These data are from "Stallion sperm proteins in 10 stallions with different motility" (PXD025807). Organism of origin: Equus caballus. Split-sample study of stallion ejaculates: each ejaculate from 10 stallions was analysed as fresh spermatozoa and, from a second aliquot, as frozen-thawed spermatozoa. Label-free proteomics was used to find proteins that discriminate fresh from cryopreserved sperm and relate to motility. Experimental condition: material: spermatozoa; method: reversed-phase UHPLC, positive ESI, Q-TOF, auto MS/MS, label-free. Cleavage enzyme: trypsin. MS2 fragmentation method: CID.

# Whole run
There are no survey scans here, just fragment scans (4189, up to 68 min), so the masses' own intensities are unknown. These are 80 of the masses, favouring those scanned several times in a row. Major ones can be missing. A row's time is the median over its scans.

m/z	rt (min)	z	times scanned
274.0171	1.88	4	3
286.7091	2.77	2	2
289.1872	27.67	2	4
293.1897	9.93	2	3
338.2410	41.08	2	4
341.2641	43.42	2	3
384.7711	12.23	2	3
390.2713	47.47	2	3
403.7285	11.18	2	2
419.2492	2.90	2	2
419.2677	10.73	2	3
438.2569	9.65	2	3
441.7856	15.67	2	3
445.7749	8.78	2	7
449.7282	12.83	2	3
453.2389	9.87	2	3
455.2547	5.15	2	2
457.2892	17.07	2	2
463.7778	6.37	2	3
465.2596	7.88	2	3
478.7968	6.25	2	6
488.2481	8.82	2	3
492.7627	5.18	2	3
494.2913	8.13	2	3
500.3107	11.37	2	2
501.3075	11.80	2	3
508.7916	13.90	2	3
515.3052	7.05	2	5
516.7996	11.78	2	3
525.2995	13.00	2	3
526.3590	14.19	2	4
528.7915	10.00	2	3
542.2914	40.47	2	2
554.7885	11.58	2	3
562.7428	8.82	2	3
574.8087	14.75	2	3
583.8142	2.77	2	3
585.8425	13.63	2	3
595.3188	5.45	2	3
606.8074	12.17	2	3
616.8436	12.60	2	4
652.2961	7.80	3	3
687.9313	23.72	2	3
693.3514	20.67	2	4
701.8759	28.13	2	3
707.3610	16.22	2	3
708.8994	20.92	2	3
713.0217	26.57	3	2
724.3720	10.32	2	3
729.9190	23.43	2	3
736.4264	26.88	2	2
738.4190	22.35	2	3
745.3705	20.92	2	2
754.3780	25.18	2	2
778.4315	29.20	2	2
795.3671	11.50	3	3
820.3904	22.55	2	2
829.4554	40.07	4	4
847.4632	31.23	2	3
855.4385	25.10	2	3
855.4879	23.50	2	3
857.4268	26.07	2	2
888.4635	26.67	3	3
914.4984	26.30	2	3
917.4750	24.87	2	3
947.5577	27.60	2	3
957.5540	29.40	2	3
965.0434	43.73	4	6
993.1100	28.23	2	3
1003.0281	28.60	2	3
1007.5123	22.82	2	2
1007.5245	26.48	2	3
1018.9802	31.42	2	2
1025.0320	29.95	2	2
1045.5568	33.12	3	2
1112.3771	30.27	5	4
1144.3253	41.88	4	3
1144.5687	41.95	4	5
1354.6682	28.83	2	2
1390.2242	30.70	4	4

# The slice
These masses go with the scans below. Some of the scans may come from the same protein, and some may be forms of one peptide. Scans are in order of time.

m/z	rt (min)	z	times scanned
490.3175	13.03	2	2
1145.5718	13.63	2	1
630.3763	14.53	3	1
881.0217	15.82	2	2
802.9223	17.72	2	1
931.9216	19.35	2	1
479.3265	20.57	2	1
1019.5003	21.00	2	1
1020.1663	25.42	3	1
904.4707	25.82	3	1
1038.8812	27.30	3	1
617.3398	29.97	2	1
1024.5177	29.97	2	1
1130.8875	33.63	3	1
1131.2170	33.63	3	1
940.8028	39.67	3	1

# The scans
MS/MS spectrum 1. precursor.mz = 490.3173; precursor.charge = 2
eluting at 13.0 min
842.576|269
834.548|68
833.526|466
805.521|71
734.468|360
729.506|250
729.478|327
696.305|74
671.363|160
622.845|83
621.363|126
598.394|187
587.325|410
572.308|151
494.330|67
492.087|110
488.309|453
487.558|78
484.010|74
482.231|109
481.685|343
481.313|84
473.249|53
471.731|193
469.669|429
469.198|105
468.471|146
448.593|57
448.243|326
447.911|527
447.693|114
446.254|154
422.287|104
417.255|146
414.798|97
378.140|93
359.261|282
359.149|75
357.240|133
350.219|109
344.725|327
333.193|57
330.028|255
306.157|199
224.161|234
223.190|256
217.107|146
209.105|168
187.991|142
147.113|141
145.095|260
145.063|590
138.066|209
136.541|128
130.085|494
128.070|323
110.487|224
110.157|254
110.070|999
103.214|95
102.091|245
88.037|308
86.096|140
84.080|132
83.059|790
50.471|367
Likeliest peptide: HLLKEIVK (98%)
Ions assigned: 110.07 = Imm-H, 130.09 = y1-NH3, 833.53 = b7, 488.31 = y4, 734.47 = b6, 729.48 = y6, 359.26 = y3, 842.58 = y7, 598.39 = y5-H2O, 147.11 = y1, 86.10 = Imm-L/I, 84.08 = Imm-K-NH3, 621.36 = b5, 481.31 = parent-H2O^2+

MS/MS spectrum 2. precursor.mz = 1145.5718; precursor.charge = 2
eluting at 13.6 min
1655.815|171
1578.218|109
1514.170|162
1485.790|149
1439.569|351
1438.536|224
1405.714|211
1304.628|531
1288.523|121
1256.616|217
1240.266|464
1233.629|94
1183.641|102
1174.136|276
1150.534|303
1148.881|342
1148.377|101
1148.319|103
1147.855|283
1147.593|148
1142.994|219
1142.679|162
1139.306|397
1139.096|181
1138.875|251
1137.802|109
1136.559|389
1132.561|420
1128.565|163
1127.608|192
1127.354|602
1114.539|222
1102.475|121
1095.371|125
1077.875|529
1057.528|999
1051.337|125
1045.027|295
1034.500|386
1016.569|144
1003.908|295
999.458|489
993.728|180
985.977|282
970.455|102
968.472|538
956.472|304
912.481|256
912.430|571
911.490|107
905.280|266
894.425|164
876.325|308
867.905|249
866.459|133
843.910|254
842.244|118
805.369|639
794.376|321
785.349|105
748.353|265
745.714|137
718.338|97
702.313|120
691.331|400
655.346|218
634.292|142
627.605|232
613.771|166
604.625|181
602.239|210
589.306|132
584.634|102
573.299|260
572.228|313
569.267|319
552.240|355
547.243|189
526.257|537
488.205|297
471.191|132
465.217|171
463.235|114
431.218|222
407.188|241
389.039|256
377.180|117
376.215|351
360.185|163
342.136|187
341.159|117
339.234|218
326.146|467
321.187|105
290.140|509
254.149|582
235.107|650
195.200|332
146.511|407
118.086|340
Likeliest peptide: SGGTGQVNTALAGAATKGPGESGSSK (90%)
Ions assigned: 1057.53 = b12, 805.37 = y9, 968.47 = b11-H2O, 1304.63 = y15, 1136.56 = parent-H2O^2+, 1034.50 = y11, 569.27 = b7-H2O, 488.21 = b6, 1045.03 = y23^2+, 985.98 = y22-NH3^2+, 748.35 = y8, 843.91 = y19-NH3^2+, 1114.54 = b13, 1256.62 = b15, 342.14 = b5-H2O, 360.19 = y4-H2O, 1485.79 = b17, 471.19 = b6-NH3, 785.35 = b9-NH3, 1233.63 = y14

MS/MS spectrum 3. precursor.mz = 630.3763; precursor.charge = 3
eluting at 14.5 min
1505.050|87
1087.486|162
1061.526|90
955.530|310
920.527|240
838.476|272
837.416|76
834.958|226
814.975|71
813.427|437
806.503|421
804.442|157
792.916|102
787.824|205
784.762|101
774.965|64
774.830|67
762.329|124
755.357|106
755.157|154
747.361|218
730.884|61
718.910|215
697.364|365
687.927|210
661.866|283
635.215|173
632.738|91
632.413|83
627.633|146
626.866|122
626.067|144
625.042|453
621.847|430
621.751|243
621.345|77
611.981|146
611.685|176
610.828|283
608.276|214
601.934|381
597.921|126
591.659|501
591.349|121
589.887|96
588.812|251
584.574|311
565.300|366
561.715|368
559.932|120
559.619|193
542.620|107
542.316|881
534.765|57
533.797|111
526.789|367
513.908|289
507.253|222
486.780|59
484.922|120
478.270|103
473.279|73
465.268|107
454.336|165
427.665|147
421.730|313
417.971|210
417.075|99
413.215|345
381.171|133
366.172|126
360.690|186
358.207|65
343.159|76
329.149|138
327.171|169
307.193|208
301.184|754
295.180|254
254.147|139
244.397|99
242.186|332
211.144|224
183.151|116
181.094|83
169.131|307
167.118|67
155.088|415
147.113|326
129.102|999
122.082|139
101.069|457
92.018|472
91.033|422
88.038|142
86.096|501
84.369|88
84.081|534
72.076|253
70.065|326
Likeliest peptide: KLRNESNLKPVPIVGPK (90%)
Ions assigned: 129.10 = y1-H2O, 542.32 = b9^2+, 301.18 = y3, 84.08 = Imm-K-NH3, 86.10 = Imm-L/I, 806.50 = y8, 413.22 = b7-NH3^2+, 242.19 = b2, 147.11 = y1, 70.07 = Imm-P, 421.73 = b7^2+, 955.53 = b8, 254.15 = int. VGP, 533.80 = b9-NH3^2+, 478.27 = b8^2+, 814.98 = b15-NH3^2+

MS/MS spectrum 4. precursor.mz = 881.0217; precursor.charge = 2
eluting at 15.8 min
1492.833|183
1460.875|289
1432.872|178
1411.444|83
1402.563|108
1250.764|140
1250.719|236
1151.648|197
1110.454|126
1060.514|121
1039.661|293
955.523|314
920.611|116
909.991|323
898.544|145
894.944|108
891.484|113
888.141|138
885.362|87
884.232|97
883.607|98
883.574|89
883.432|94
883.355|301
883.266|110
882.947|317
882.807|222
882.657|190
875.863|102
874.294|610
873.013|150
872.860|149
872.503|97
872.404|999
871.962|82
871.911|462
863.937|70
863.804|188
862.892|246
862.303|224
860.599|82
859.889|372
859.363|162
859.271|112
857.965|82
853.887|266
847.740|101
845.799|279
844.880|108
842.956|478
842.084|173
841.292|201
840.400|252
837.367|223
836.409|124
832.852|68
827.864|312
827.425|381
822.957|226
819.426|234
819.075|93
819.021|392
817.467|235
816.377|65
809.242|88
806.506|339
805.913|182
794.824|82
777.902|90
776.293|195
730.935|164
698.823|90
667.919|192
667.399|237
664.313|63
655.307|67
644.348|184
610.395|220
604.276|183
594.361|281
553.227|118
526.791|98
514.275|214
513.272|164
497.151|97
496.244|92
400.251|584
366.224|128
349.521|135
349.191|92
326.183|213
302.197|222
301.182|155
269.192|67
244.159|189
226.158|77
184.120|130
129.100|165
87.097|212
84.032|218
Likeliest peptide: LRNESNLKPVPIVGPK (90%)
Ions assigned: 400.25 = y4, 827.43 = b7, 806.51 = y8, 955.52 = b8, 1460.88 = b13, 610.40 = y6, 1151.65 = b10, 244.16 = y2, 129.10 = y1-H2O, 513.27 = b4, 730.94 = b13^2+, 301.18 = y3, 366.22 = b3-H2O, 526.79 = b9^2+, 872.50 = parent-NH3^2+, 496.24 = b4-NH3

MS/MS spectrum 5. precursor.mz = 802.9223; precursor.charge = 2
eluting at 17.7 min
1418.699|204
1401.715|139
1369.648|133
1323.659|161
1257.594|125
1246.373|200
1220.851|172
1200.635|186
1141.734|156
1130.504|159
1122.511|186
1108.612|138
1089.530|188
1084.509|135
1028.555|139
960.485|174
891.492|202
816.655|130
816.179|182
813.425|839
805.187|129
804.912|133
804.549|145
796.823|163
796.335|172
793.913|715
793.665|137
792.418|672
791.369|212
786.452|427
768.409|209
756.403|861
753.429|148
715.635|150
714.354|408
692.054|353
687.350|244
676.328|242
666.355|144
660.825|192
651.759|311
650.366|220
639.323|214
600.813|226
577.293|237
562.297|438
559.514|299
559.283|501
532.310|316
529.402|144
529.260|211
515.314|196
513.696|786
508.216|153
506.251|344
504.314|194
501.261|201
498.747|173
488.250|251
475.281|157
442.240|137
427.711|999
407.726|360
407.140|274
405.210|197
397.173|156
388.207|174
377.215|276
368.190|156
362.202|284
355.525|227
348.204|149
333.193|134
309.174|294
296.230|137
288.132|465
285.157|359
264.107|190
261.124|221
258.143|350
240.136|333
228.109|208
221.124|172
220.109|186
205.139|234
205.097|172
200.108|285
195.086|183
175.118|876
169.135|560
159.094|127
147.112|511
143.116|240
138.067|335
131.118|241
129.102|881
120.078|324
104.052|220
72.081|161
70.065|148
Likeliest peptide: FGTVTAHVPYGISQK (99%)
Ions assigned: 129.10 = y1-H2O, 813.43 = b8, 793.91 = parent-H2O^2+, 792.42 = y7, 147.11 = y1, 559.28 = b6-H2O, 288.13 = b3-H2O, 714.35 = b7, 258.14 = y2-NH3, 506.25 = b5, 120.08 = Imm-F, 532.31 = y5, 362.20 = y3, 377.22 = a4, 488.25 = b5-H2O, 577.29 = b6, 600.81 = y11^2+, 650.37 = y12^2+, 891.49 = y8, 405.21 = b4, 1200.64 = y11, 388.21 = y7-NH3^2+, 205.10 = b2, 72.08 = Imm-V, 475.28 = y4, 70.07 = Imm-P, 1028.56 = y9

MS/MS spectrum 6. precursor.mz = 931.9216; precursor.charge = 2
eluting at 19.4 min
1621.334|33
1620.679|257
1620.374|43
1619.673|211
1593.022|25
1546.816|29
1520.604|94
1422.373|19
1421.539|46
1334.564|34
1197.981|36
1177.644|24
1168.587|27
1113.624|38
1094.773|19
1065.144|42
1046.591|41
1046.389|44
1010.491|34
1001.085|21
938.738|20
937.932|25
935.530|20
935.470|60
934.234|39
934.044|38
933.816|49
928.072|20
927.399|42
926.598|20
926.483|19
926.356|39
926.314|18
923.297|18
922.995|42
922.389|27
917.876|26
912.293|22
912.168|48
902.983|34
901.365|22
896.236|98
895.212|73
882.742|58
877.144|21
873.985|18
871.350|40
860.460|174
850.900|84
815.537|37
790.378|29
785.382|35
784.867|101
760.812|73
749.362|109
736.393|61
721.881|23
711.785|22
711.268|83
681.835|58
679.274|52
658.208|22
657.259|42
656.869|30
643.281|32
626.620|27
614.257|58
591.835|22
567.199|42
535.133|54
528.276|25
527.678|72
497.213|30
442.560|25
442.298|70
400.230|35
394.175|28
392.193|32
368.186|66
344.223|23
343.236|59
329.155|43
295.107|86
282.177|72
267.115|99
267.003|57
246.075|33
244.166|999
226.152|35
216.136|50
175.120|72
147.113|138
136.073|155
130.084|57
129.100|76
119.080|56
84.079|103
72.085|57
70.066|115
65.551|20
Likeliest peptide: YMAC[+57.0215]C[+57.0215]MLYRGDVVPK (99%)
Ions assigned: 244.17 = y2, 1620.68 = b13 iso1, 1619.67 = b13, 136.07 = Imm-Y, 147.11 = y1, 70.07 = Imm-P, 749.36 = y12^2+, 84.08 = Imm-K-NH3, 784.87 = y13^2+, 267.12 = a2, 1520.60 = b12, 295.11 = b2, 711.27 = b11^2+, 129.10 = y1-H2O, 760.81 = b12^2+, 442.30 = y4, 343.24 = y3, 130.08 = y1-NH3, 1421.54 = b11, 329.16 = int. RGD, 1046.59 = y9, 226.15 = y2-H2O, 1177.64 = y10

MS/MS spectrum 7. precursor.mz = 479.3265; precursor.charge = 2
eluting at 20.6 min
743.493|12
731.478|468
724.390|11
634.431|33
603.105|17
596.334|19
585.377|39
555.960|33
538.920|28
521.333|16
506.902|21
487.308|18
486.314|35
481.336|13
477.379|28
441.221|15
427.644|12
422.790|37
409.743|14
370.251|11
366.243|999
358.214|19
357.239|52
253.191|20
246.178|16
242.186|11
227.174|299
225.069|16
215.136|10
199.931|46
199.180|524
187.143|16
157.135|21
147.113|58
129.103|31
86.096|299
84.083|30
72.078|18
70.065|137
Likeliest peptide: LLPLKFVK (98%)
Ions assigned: 366.24 = y6^2+, 199.18 = a2, 731.48 = y6, 227.17 = b2, 86.10 = Imm-L/I, 70.07 = Imm-P, 147.11 = y1, 585.38 = int. PLKFV, 422.79 = y7^2+, 634.43 = y5, 129.10 = y1-H2O, 72.08 = Imm-V, 246.18 = y2, 242.19 = int. LK

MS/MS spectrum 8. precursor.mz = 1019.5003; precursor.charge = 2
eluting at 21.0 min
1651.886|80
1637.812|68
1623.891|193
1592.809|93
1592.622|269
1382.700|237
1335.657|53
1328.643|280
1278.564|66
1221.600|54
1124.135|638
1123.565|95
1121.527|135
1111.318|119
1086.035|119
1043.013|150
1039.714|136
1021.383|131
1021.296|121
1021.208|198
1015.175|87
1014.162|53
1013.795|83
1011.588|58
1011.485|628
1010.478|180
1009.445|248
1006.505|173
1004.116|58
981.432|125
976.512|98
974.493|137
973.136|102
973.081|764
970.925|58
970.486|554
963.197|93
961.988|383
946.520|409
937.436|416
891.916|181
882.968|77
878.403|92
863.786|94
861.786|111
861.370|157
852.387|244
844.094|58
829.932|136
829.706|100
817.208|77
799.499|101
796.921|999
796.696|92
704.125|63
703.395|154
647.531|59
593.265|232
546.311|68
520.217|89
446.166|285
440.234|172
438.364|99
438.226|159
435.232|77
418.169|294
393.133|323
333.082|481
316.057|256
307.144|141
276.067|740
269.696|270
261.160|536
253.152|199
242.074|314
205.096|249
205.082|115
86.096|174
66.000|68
Likeliest peptide: DC[+57.0215]GIPLSHLQVDGGLTNNK (90%)
Ions assigned: 796.92 = y15^2+, 276.07 = b2, 261.16 = y2, 333.08 = b3, 937.44 = b18-H2O^2+, 961.99 = y18^2+, 446.17 = b4, 1382.70 = y13, 86.10 = Imm-L/I, 1121.53 = b10, 1592.81 = y15, 435.23 = int. PLSH, 1335.66 = b12

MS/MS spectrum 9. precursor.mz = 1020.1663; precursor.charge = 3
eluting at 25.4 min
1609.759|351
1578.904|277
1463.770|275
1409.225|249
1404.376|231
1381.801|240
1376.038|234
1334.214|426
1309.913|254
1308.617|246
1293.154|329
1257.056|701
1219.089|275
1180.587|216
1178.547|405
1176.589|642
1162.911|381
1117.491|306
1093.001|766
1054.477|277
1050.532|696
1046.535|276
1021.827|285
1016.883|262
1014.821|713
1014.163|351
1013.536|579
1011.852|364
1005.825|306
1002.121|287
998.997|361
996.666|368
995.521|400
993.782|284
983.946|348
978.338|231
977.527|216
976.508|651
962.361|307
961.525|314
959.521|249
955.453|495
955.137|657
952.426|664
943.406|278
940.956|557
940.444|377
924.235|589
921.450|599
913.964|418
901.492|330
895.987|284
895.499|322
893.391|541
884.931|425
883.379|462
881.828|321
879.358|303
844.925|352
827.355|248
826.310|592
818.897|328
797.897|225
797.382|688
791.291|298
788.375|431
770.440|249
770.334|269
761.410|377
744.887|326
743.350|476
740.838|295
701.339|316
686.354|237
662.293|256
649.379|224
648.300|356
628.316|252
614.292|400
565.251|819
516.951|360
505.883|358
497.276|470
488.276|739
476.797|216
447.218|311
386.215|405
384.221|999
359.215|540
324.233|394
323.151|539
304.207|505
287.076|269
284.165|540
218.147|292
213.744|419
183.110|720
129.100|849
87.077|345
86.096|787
Likeliest peptide: none found

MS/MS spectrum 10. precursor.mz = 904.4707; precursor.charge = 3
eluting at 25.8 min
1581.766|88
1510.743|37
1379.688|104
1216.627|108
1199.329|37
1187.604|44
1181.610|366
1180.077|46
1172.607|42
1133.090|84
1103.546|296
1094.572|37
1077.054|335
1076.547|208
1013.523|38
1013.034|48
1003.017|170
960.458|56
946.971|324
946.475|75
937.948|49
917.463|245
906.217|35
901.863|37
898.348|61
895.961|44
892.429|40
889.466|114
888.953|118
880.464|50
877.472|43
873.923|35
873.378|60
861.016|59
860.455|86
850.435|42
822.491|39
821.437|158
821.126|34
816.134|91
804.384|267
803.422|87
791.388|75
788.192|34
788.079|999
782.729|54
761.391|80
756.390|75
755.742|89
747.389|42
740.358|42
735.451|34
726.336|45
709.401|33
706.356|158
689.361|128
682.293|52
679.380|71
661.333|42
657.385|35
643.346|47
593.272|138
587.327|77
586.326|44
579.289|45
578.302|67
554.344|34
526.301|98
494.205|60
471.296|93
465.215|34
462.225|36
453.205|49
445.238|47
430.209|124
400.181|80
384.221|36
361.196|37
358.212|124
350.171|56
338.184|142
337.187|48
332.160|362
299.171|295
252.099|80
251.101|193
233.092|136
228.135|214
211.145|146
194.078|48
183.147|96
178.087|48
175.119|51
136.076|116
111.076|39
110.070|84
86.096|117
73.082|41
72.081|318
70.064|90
Likeliest peptide: YSVPLFIDGNPVLLSHHNVVGDYR (99%)
Ions assigned: 788.08 = y21^3+, 1181.61 = y21^2+, 332.16 = b3-H2O, 1077.05 = y19^2+ iso1, 72.08 = Imm-V, 804.38 = y7-H2O, 917.46 = b8-H2O, 1076.55 = y19^2+, 251.10 = b2, 1003.02 = y18^2+, 338.18 = y2, 233.09 = b2-H2O, 689.36 = b6-H2O, 358.21 = int. PLF, 888.95 = y16^2+, 86.10 = Imm-L/I, 136.08 = Imm-Y, 471.30 = int. PLFI, 70.06 = Imm-P, 803.42 = y14^2+, 860.46 = y15^2+, 110.07 = Imm-H, 1133.09 = y20^2+, 400.18 = int. IDGN, 946.48 = y17^2+, 350.17 = b3, 175.12 = y1, 880.46 = y16-NH3^2+, 937.95 = y17-NH3^2+, 453.21 = y3, 643.35 = int. PLFIDG, 1187.60 = b22^2+, 586.33 = int. PLFID, 1172.61 = y21-H2O^2+

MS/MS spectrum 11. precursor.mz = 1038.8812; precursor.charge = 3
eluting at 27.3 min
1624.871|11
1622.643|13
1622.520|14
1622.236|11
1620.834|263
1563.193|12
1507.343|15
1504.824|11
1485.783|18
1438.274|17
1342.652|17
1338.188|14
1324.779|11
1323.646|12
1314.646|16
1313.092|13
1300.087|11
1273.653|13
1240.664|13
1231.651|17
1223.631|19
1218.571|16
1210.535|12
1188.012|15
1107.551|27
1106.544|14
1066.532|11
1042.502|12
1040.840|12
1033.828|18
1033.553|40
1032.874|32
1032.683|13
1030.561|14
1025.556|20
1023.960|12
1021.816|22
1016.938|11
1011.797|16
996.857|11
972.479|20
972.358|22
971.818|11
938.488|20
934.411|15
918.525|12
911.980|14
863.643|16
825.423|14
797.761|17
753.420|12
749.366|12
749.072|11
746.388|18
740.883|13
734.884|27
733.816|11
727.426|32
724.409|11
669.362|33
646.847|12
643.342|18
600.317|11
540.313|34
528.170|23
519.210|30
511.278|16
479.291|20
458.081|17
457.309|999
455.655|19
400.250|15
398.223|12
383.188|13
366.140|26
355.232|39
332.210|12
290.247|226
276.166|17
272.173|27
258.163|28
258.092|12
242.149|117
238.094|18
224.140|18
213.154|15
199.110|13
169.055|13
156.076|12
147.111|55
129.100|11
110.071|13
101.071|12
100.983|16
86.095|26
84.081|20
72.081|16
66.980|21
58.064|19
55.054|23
Likeliest peptide: QLLLTADDRVN[+0.9840]PC[+57.0215]IGGVILFHETLYQK (40%) or QLLLTADDRVNPC[+57.0215]IGGVILFHETLYQ[+0.9840]K (10%)
Ions assigned, assuming the first: 242.15 = b2, 147.11 = y1, 355.23 = b3, 669.36 = b12^2+, 1032.87 = parent-H2O^3+, 86.10 = Imm-L/I, 84.08 = Imm-K-NH3, 1025.56 = b19^2+, 1223.63 = b11-NH3, 224.14 = b2-H2O, 276.17 = y4^2+, 72.08 = Imm-V, 825.42 = b15-H2O^2+, 1273.65 = y22^2+, 1240.66 = b11, 110.07 = Imm-H, 749.37 = b13^2+, 101.07 = a1, 724.41 = y12^2+, 1504.82 = y13

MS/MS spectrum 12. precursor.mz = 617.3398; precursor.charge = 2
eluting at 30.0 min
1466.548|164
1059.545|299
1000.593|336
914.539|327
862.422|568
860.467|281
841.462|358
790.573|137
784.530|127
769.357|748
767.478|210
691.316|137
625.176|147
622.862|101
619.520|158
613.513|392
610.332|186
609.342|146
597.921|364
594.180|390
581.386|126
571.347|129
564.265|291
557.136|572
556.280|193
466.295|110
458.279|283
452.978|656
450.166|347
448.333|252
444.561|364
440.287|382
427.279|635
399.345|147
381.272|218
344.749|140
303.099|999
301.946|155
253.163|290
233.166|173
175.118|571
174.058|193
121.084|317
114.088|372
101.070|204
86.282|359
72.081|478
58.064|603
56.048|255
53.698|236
Likeliest peptide: [+42.0106]-MEFLQVLRR (99%)
Ions assigned: 303.10 = b2, 427.28 = y3-NH3, 175.12 = y1, 72.08 = Imm-V, 450.17 = b3, 1059.55 = b8, 767.48 = y6-NH3, 101.07 = Imm-Q, 174.06 = b1, 691.32 = b5, 784.53 = y6, 466.30 = y7^2+

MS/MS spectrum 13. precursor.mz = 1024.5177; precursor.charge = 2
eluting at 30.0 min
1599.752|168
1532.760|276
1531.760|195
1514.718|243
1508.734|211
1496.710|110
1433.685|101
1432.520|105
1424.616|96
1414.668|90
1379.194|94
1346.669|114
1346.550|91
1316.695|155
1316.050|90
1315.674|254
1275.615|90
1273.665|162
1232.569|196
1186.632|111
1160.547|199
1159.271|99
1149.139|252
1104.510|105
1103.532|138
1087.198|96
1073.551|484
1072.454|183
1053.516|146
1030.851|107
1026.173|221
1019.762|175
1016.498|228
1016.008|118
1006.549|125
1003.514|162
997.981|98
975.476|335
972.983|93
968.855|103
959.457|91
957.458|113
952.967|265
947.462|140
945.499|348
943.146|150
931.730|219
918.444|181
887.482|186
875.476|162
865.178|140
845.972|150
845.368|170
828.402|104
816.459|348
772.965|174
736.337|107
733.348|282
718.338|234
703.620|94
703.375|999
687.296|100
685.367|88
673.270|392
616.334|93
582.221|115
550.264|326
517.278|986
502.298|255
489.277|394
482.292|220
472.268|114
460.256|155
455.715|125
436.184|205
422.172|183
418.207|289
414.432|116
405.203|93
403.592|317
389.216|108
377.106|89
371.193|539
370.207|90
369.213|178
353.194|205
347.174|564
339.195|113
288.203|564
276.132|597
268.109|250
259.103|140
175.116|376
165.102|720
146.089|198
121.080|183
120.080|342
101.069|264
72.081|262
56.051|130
Likeliest peptide: FQAAVSEELQELSNDVLR (99%)
Ions assigned: 703.38 = y6, 517.28 = b5, 276.13 = b2, 347.17 = b3, 288.20 = y2, 371.19 = int. ELQ, 1073.55 = y9, 489.28 = a5, 175.12 = y1, 816.46 = y7, 945.50 = y8, 120.08 = Imm-F, 975.48 = b9, 418.21 = b4, 733.35 = b7, 1532.76 = y13 iso1, 101.07 = Imm-Q, 72.08 = Imm-V, 502.30 = y4, 1315.67 = y11, 1514.72 = y13-NH3, 1232.57 = b11, 1531.76 = y13, 845.37 = b8-NH3, 259.10 = b2-NH3, 1103.53 = b10, 1016.01 = parent-NH3^2+, 957.46 = b9-H2O, 1186.63 = y10, 616.33 = y5, 1414.67 = b13-H2O, 370.21 = int. QAAV, 685.37 = y6-H2O

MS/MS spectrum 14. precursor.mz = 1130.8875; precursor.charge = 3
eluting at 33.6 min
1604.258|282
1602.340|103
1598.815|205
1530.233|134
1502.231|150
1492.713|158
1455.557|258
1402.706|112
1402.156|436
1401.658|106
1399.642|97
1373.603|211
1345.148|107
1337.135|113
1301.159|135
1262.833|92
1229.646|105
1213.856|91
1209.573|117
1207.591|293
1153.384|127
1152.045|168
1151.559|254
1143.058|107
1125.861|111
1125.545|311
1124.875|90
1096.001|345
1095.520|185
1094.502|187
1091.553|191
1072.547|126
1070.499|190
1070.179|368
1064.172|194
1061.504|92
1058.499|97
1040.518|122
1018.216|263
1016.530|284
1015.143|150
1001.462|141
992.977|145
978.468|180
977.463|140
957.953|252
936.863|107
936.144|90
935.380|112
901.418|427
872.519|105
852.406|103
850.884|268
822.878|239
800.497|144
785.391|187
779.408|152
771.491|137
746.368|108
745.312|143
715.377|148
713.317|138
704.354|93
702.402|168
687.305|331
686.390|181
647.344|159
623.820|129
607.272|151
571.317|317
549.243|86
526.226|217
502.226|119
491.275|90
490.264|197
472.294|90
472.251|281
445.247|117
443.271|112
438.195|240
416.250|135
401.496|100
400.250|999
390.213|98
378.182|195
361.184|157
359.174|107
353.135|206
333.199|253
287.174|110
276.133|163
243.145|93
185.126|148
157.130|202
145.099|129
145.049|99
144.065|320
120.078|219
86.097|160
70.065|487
Likeliest peptide: ALFGTVDSWLIWSLTGGVNGGVHC[+57.0215]TDVTNASR (90%)
Ions assigned: 901.42 = y18^2+, 687.31 = y13^2+, 571.32 = b6-H2O, 1207.59 = y23^2+, 472.25 = b5-H2O, 850.88 = y17^2+, 957.95 = y19^2+, 120.08 = Imm-F, 1373.60 = y13, 157.13 = a2, 490.26 = b5, 1094.50 = y21^2+, 86.10 = Imm-L/I, 647.34 = y6, 1492.71 = y28-H2O^2+, 185.13 = b2, 1001.46 = y20^2+, 977.46 = b9, 1530.23 = y29^2+, 1072.55 = b10-H2O, 502.23 = int. DSWL, 1401.66 = y26^2+, 704.35 = b7, 1124.88 = parent-H2O^3+

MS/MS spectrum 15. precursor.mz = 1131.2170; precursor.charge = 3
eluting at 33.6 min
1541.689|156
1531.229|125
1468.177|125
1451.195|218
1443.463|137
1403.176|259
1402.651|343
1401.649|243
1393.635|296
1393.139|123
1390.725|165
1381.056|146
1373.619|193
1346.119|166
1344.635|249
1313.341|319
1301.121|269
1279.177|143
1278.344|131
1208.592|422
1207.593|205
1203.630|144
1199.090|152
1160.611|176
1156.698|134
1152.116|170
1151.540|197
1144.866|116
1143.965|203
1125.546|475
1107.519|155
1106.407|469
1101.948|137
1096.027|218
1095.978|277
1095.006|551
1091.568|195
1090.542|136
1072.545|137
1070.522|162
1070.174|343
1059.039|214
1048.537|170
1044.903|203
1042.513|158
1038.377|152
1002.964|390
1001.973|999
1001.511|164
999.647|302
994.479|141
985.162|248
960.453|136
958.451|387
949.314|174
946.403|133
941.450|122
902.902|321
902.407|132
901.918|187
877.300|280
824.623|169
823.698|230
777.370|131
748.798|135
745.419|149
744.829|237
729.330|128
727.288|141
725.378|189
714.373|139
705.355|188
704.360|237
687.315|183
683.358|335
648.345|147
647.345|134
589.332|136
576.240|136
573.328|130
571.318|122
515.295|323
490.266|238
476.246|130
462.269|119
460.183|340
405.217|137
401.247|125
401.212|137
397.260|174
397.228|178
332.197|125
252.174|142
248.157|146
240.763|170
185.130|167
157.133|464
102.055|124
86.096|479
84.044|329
Compared with scan 14, this peptide measures about 0.99 Da heavier. The peaks in common include that scan's b2, b5, b7, y6, y13 and y13^2+. Moved by the same mass, divided by the ion's charge: scan 14's y18^2+ to 901.92, y19^2+ to 958.45, y20^2+ to 1001.97, y21^2+ to 1095.01.
Likeliest peptide: ALFGTVDSWLIWSLTGGVN[+0.9840]GGVHC[+57.0215]TDVTNASR (90%)
Ions assigned: 1001.97 = y20^2+, 1095.01 = y21^2+, 86.10 = Imm-L/I, 1125.55 = parent-NH3^3+, 157.13 = a2, 958.45 = y19^2+, 1393.64 = y26-NH3^2+, 1301.12 = y24^2+, 1344.64 = y25^2+, 490.27 = b5, 704.36 = b7, 744.83 = y14^2+, 1151.54 = y22^2+, 1373.62 = y13, 901.92 = y18^2+, 687.32 = y13^2+, 185.13 = b2, 1199.09 = y23-H2O^2+, 1203.63 = b11, 1072.55 = b10-H2O, 589.33 = b6, 1090.54 = b10, 647.35 = y6, 332.20 = b3, 1393.14 = y26-H2O^2+, 571.32 = b6-H2O, 462.27 = a5

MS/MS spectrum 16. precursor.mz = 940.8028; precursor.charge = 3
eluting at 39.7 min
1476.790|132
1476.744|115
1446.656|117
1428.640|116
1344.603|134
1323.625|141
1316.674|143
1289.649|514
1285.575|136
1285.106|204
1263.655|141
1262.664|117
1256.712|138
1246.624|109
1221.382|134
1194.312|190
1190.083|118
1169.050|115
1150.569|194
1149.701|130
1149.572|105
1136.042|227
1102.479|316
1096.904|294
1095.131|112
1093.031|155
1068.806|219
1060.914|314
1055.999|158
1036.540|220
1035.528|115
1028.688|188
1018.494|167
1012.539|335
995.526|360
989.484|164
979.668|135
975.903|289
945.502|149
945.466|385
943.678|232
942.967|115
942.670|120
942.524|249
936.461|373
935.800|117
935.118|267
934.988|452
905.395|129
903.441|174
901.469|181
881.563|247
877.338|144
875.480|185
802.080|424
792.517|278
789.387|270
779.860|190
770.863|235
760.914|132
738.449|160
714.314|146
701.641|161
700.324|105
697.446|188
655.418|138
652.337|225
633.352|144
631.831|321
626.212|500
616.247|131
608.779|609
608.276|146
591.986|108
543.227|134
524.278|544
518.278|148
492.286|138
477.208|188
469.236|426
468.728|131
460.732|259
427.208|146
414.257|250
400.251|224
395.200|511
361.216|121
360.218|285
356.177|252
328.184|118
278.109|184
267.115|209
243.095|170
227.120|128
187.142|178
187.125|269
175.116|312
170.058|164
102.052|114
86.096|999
Likeliest peptide: [+42.0106]-AELSQMERDLETIINVFHQYSVR (80%) or [+42.0106]-AELSQMERDIETIINVFHQYSVR (20%)
Ions assigned, assuming the first: 86.10 = Imm-L/I, 524.28 = y4, 1289.65 = y21^2+, 395.20 = y6^2+, 936.46 = y7, 995.53 = y16^2+, 631.83 = y10^2+, 1102.48 = b9, 175.12 = y1, 789.39 = y6, 935.12 = parent-NH3^3+, 356.18 = b3, 770.86 = b13-H2O^2+, 652.34 = y5, 779.86 = b13^2+, 243.10 = b2, 1018.49 = y8-NH3, 608.28 = b10^2+, 714.31 = b12-H2O^2+, 1323.63 = b22^2+, 1344.60 = b11, 543.23 = b9-NH3^2+, 1476.79 = y12, 468.73 = y7^2+, 361.22 = y3, 328.18 = a3, 1262.66 = y10, 1428.64 = b12-NH3, 1035.53 = y8, 942.97 = b16^2+, 1149.57 = y9

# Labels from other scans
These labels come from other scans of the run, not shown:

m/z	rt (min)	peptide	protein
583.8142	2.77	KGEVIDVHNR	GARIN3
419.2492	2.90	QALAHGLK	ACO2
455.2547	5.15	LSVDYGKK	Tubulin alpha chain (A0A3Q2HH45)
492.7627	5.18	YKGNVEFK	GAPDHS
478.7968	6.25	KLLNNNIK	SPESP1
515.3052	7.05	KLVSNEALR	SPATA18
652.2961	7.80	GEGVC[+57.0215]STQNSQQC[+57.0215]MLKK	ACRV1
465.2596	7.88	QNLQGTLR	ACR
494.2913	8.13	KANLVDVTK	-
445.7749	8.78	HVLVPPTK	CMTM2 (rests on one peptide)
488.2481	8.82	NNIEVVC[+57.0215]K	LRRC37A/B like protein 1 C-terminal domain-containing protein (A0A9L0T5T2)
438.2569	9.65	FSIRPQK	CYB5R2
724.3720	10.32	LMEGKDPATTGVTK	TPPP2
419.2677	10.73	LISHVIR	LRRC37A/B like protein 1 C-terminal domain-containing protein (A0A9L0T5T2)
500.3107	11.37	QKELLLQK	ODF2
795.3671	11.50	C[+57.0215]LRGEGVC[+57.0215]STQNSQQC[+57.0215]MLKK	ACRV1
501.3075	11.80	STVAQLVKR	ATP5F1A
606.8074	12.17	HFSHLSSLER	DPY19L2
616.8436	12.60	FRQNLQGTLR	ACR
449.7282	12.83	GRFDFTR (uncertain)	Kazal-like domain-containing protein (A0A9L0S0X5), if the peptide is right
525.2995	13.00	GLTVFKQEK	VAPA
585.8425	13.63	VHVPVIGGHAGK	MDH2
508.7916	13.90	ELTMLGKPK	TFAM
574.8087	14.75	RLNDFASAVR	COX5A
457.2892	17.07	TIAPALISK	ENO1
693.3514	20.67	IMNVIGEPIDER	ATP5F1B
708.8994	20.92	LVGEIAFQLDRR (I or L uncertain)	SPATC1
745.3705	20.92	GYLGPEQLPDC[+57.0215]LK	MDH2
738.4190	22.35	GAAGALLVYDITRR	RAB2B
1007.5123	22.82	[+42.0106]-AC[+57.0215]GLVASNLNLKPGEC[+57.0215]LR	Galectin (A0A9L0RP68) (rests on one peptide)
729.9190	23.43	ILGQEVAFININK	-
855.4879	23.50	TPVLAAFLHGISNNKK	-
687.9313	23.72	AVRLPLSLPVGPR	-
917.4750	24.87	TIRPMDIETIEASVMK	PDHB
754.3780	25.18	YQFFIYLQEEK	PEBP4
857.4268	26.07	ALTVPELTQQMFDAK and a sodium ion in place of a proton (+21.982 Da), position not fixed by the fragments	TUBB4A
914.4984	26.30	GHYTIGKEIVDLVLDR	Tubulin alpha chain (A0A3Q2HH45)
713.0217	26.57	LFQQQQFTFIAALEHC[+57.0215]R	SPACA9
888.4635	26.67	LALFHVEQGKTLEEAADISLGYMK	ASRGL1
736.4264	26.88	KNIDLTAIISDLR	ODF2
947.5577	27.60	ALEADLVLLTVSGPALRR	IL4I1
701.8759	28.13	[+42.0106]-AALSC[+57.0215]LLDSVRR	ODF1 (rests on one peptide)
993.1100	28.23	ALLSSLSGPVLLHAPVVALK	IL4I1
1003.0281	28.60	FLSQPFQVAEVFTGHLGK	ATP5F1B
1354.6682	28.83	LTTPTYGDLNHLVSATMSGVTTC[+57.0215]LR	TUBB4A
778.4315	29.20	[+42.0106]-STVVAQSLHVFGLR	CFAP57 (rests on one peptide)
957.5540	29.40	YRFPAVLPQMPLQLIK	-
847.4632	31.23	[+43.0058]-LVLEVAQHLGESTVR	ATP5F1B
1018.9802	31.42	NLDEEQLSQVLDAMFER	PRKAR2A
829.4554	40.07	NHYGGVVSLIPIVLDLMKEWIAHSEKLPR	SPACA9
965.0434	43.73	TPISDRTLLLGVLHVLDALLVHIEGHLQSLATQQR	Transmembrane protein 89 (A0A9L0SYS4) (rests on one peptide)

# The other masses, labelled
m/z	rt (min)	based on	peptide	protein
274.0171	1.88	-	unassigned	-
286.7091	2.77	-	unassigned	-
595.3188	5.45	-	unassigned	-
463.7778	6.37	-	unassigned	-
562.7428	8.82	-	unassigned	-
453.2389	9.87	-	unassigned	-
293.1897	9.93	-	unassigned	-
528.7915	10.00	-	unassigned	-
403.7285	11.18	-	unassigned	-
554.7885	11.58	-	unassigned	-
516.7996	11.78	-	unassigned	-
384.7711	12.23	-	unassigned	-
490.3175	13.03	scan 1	HLLKEIVK	INSL6
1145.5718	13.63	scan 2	SGGTGQVNTALAGAATKGPGESGSSK	GARIN3
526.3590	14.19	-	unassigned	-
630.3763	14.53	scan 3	KLRNESNLKPVPIVGPK	SCCPDH
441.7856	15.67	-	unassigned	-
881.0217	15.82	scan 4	LRNESNLKPVPIVGPK	SCCPDH
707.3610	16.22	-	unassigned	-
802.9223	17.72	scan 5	FGTVTAHVPYGISQK	NT5C1B
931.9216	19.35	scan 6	YMAC[+57.0215]C[+57.0215]MLYRGDVVPK	Tubulin alpha chain (A0A3Q2HH45)
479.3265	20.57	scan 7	LLPLKFVK	GARIN3
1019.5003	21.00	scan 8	DC[+57.0215]GIPLSHLQVDGGLTNNK	GK2
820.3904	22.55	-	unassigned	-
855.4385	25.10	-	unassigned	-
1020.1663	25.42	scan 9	unassigned	-
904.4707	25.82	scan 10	YSVPLFIDGNPVLLSHHNVVGDYR	F-actin-capping protein subunit alpha (A0A3Q2HB92)
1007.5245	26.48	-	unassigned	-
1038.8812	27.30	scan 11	QLLLTADDRVN[+0.9840]PC[+57.0215]IGGVILFHETLYQK (only a guess)	ALDOA, if the peptide is right
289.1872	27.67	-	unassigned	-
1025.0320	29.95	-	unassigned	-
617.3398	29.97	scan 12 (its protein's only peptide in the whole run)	[+42.0106]-MEFLQVLRR	NDUFA12 (rests on one peptide)
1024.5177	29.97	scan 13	FQAAVSEELQELSNDVLR	F-actin-capping protein subunit alpha (A0A3Q2HB92)
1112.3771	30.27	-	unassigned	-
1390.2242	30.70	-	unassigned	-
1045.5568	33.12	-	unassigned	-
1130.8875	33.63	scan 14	ALFGTVDSWLIWSLTGGVNGGVHC[+57.0215]TDVTNASR	GK2
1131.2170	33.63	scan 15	ALFGTVDSWLIWSLTGGVN[+0.9840]GGVHC[+57.0215]TDVTNASR	GK2
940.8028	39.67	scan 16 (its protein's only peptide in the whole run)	[+42.0106]-AELSQMERDLETIINVFHQYSVR (I or L uncertain)	Protein S100-A9 (A0A9L0SI33) (rests on one peptide)
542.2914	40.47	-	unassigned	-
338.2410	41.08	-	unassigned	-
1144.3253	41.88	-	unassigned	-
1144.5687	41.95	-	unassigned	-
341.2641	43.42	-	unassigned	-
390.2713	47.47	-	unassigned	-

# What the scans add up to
- Scans 2 and 7: 2 peptides of Golgi associated RAB2B interactor family member 3 (GARIN3, A0A9L0SY79). These scans cover residues 176-183 and 340-365 of its 641 residues.
- Scans 3 and 4: 2 peptides of Saccharopine dehydrogenase-like oxidoreductase (SCCPDH, F6VHF2). These scans cover residues 347-363 of its 564 residues.
- Scans 8, 14 and 15: 2 peptides of glycerol kinase (GK2, F6UEE0). These scans cover residues 173-204 and 390-408 of its 529 residues.
- Scans 10 and 13: 2 peptides of F-actin-capping protein subunit alpha (LOC111773936, A0A3Q2HB92). These scans cover residues 59-82 and 235-252 of its 298 residues.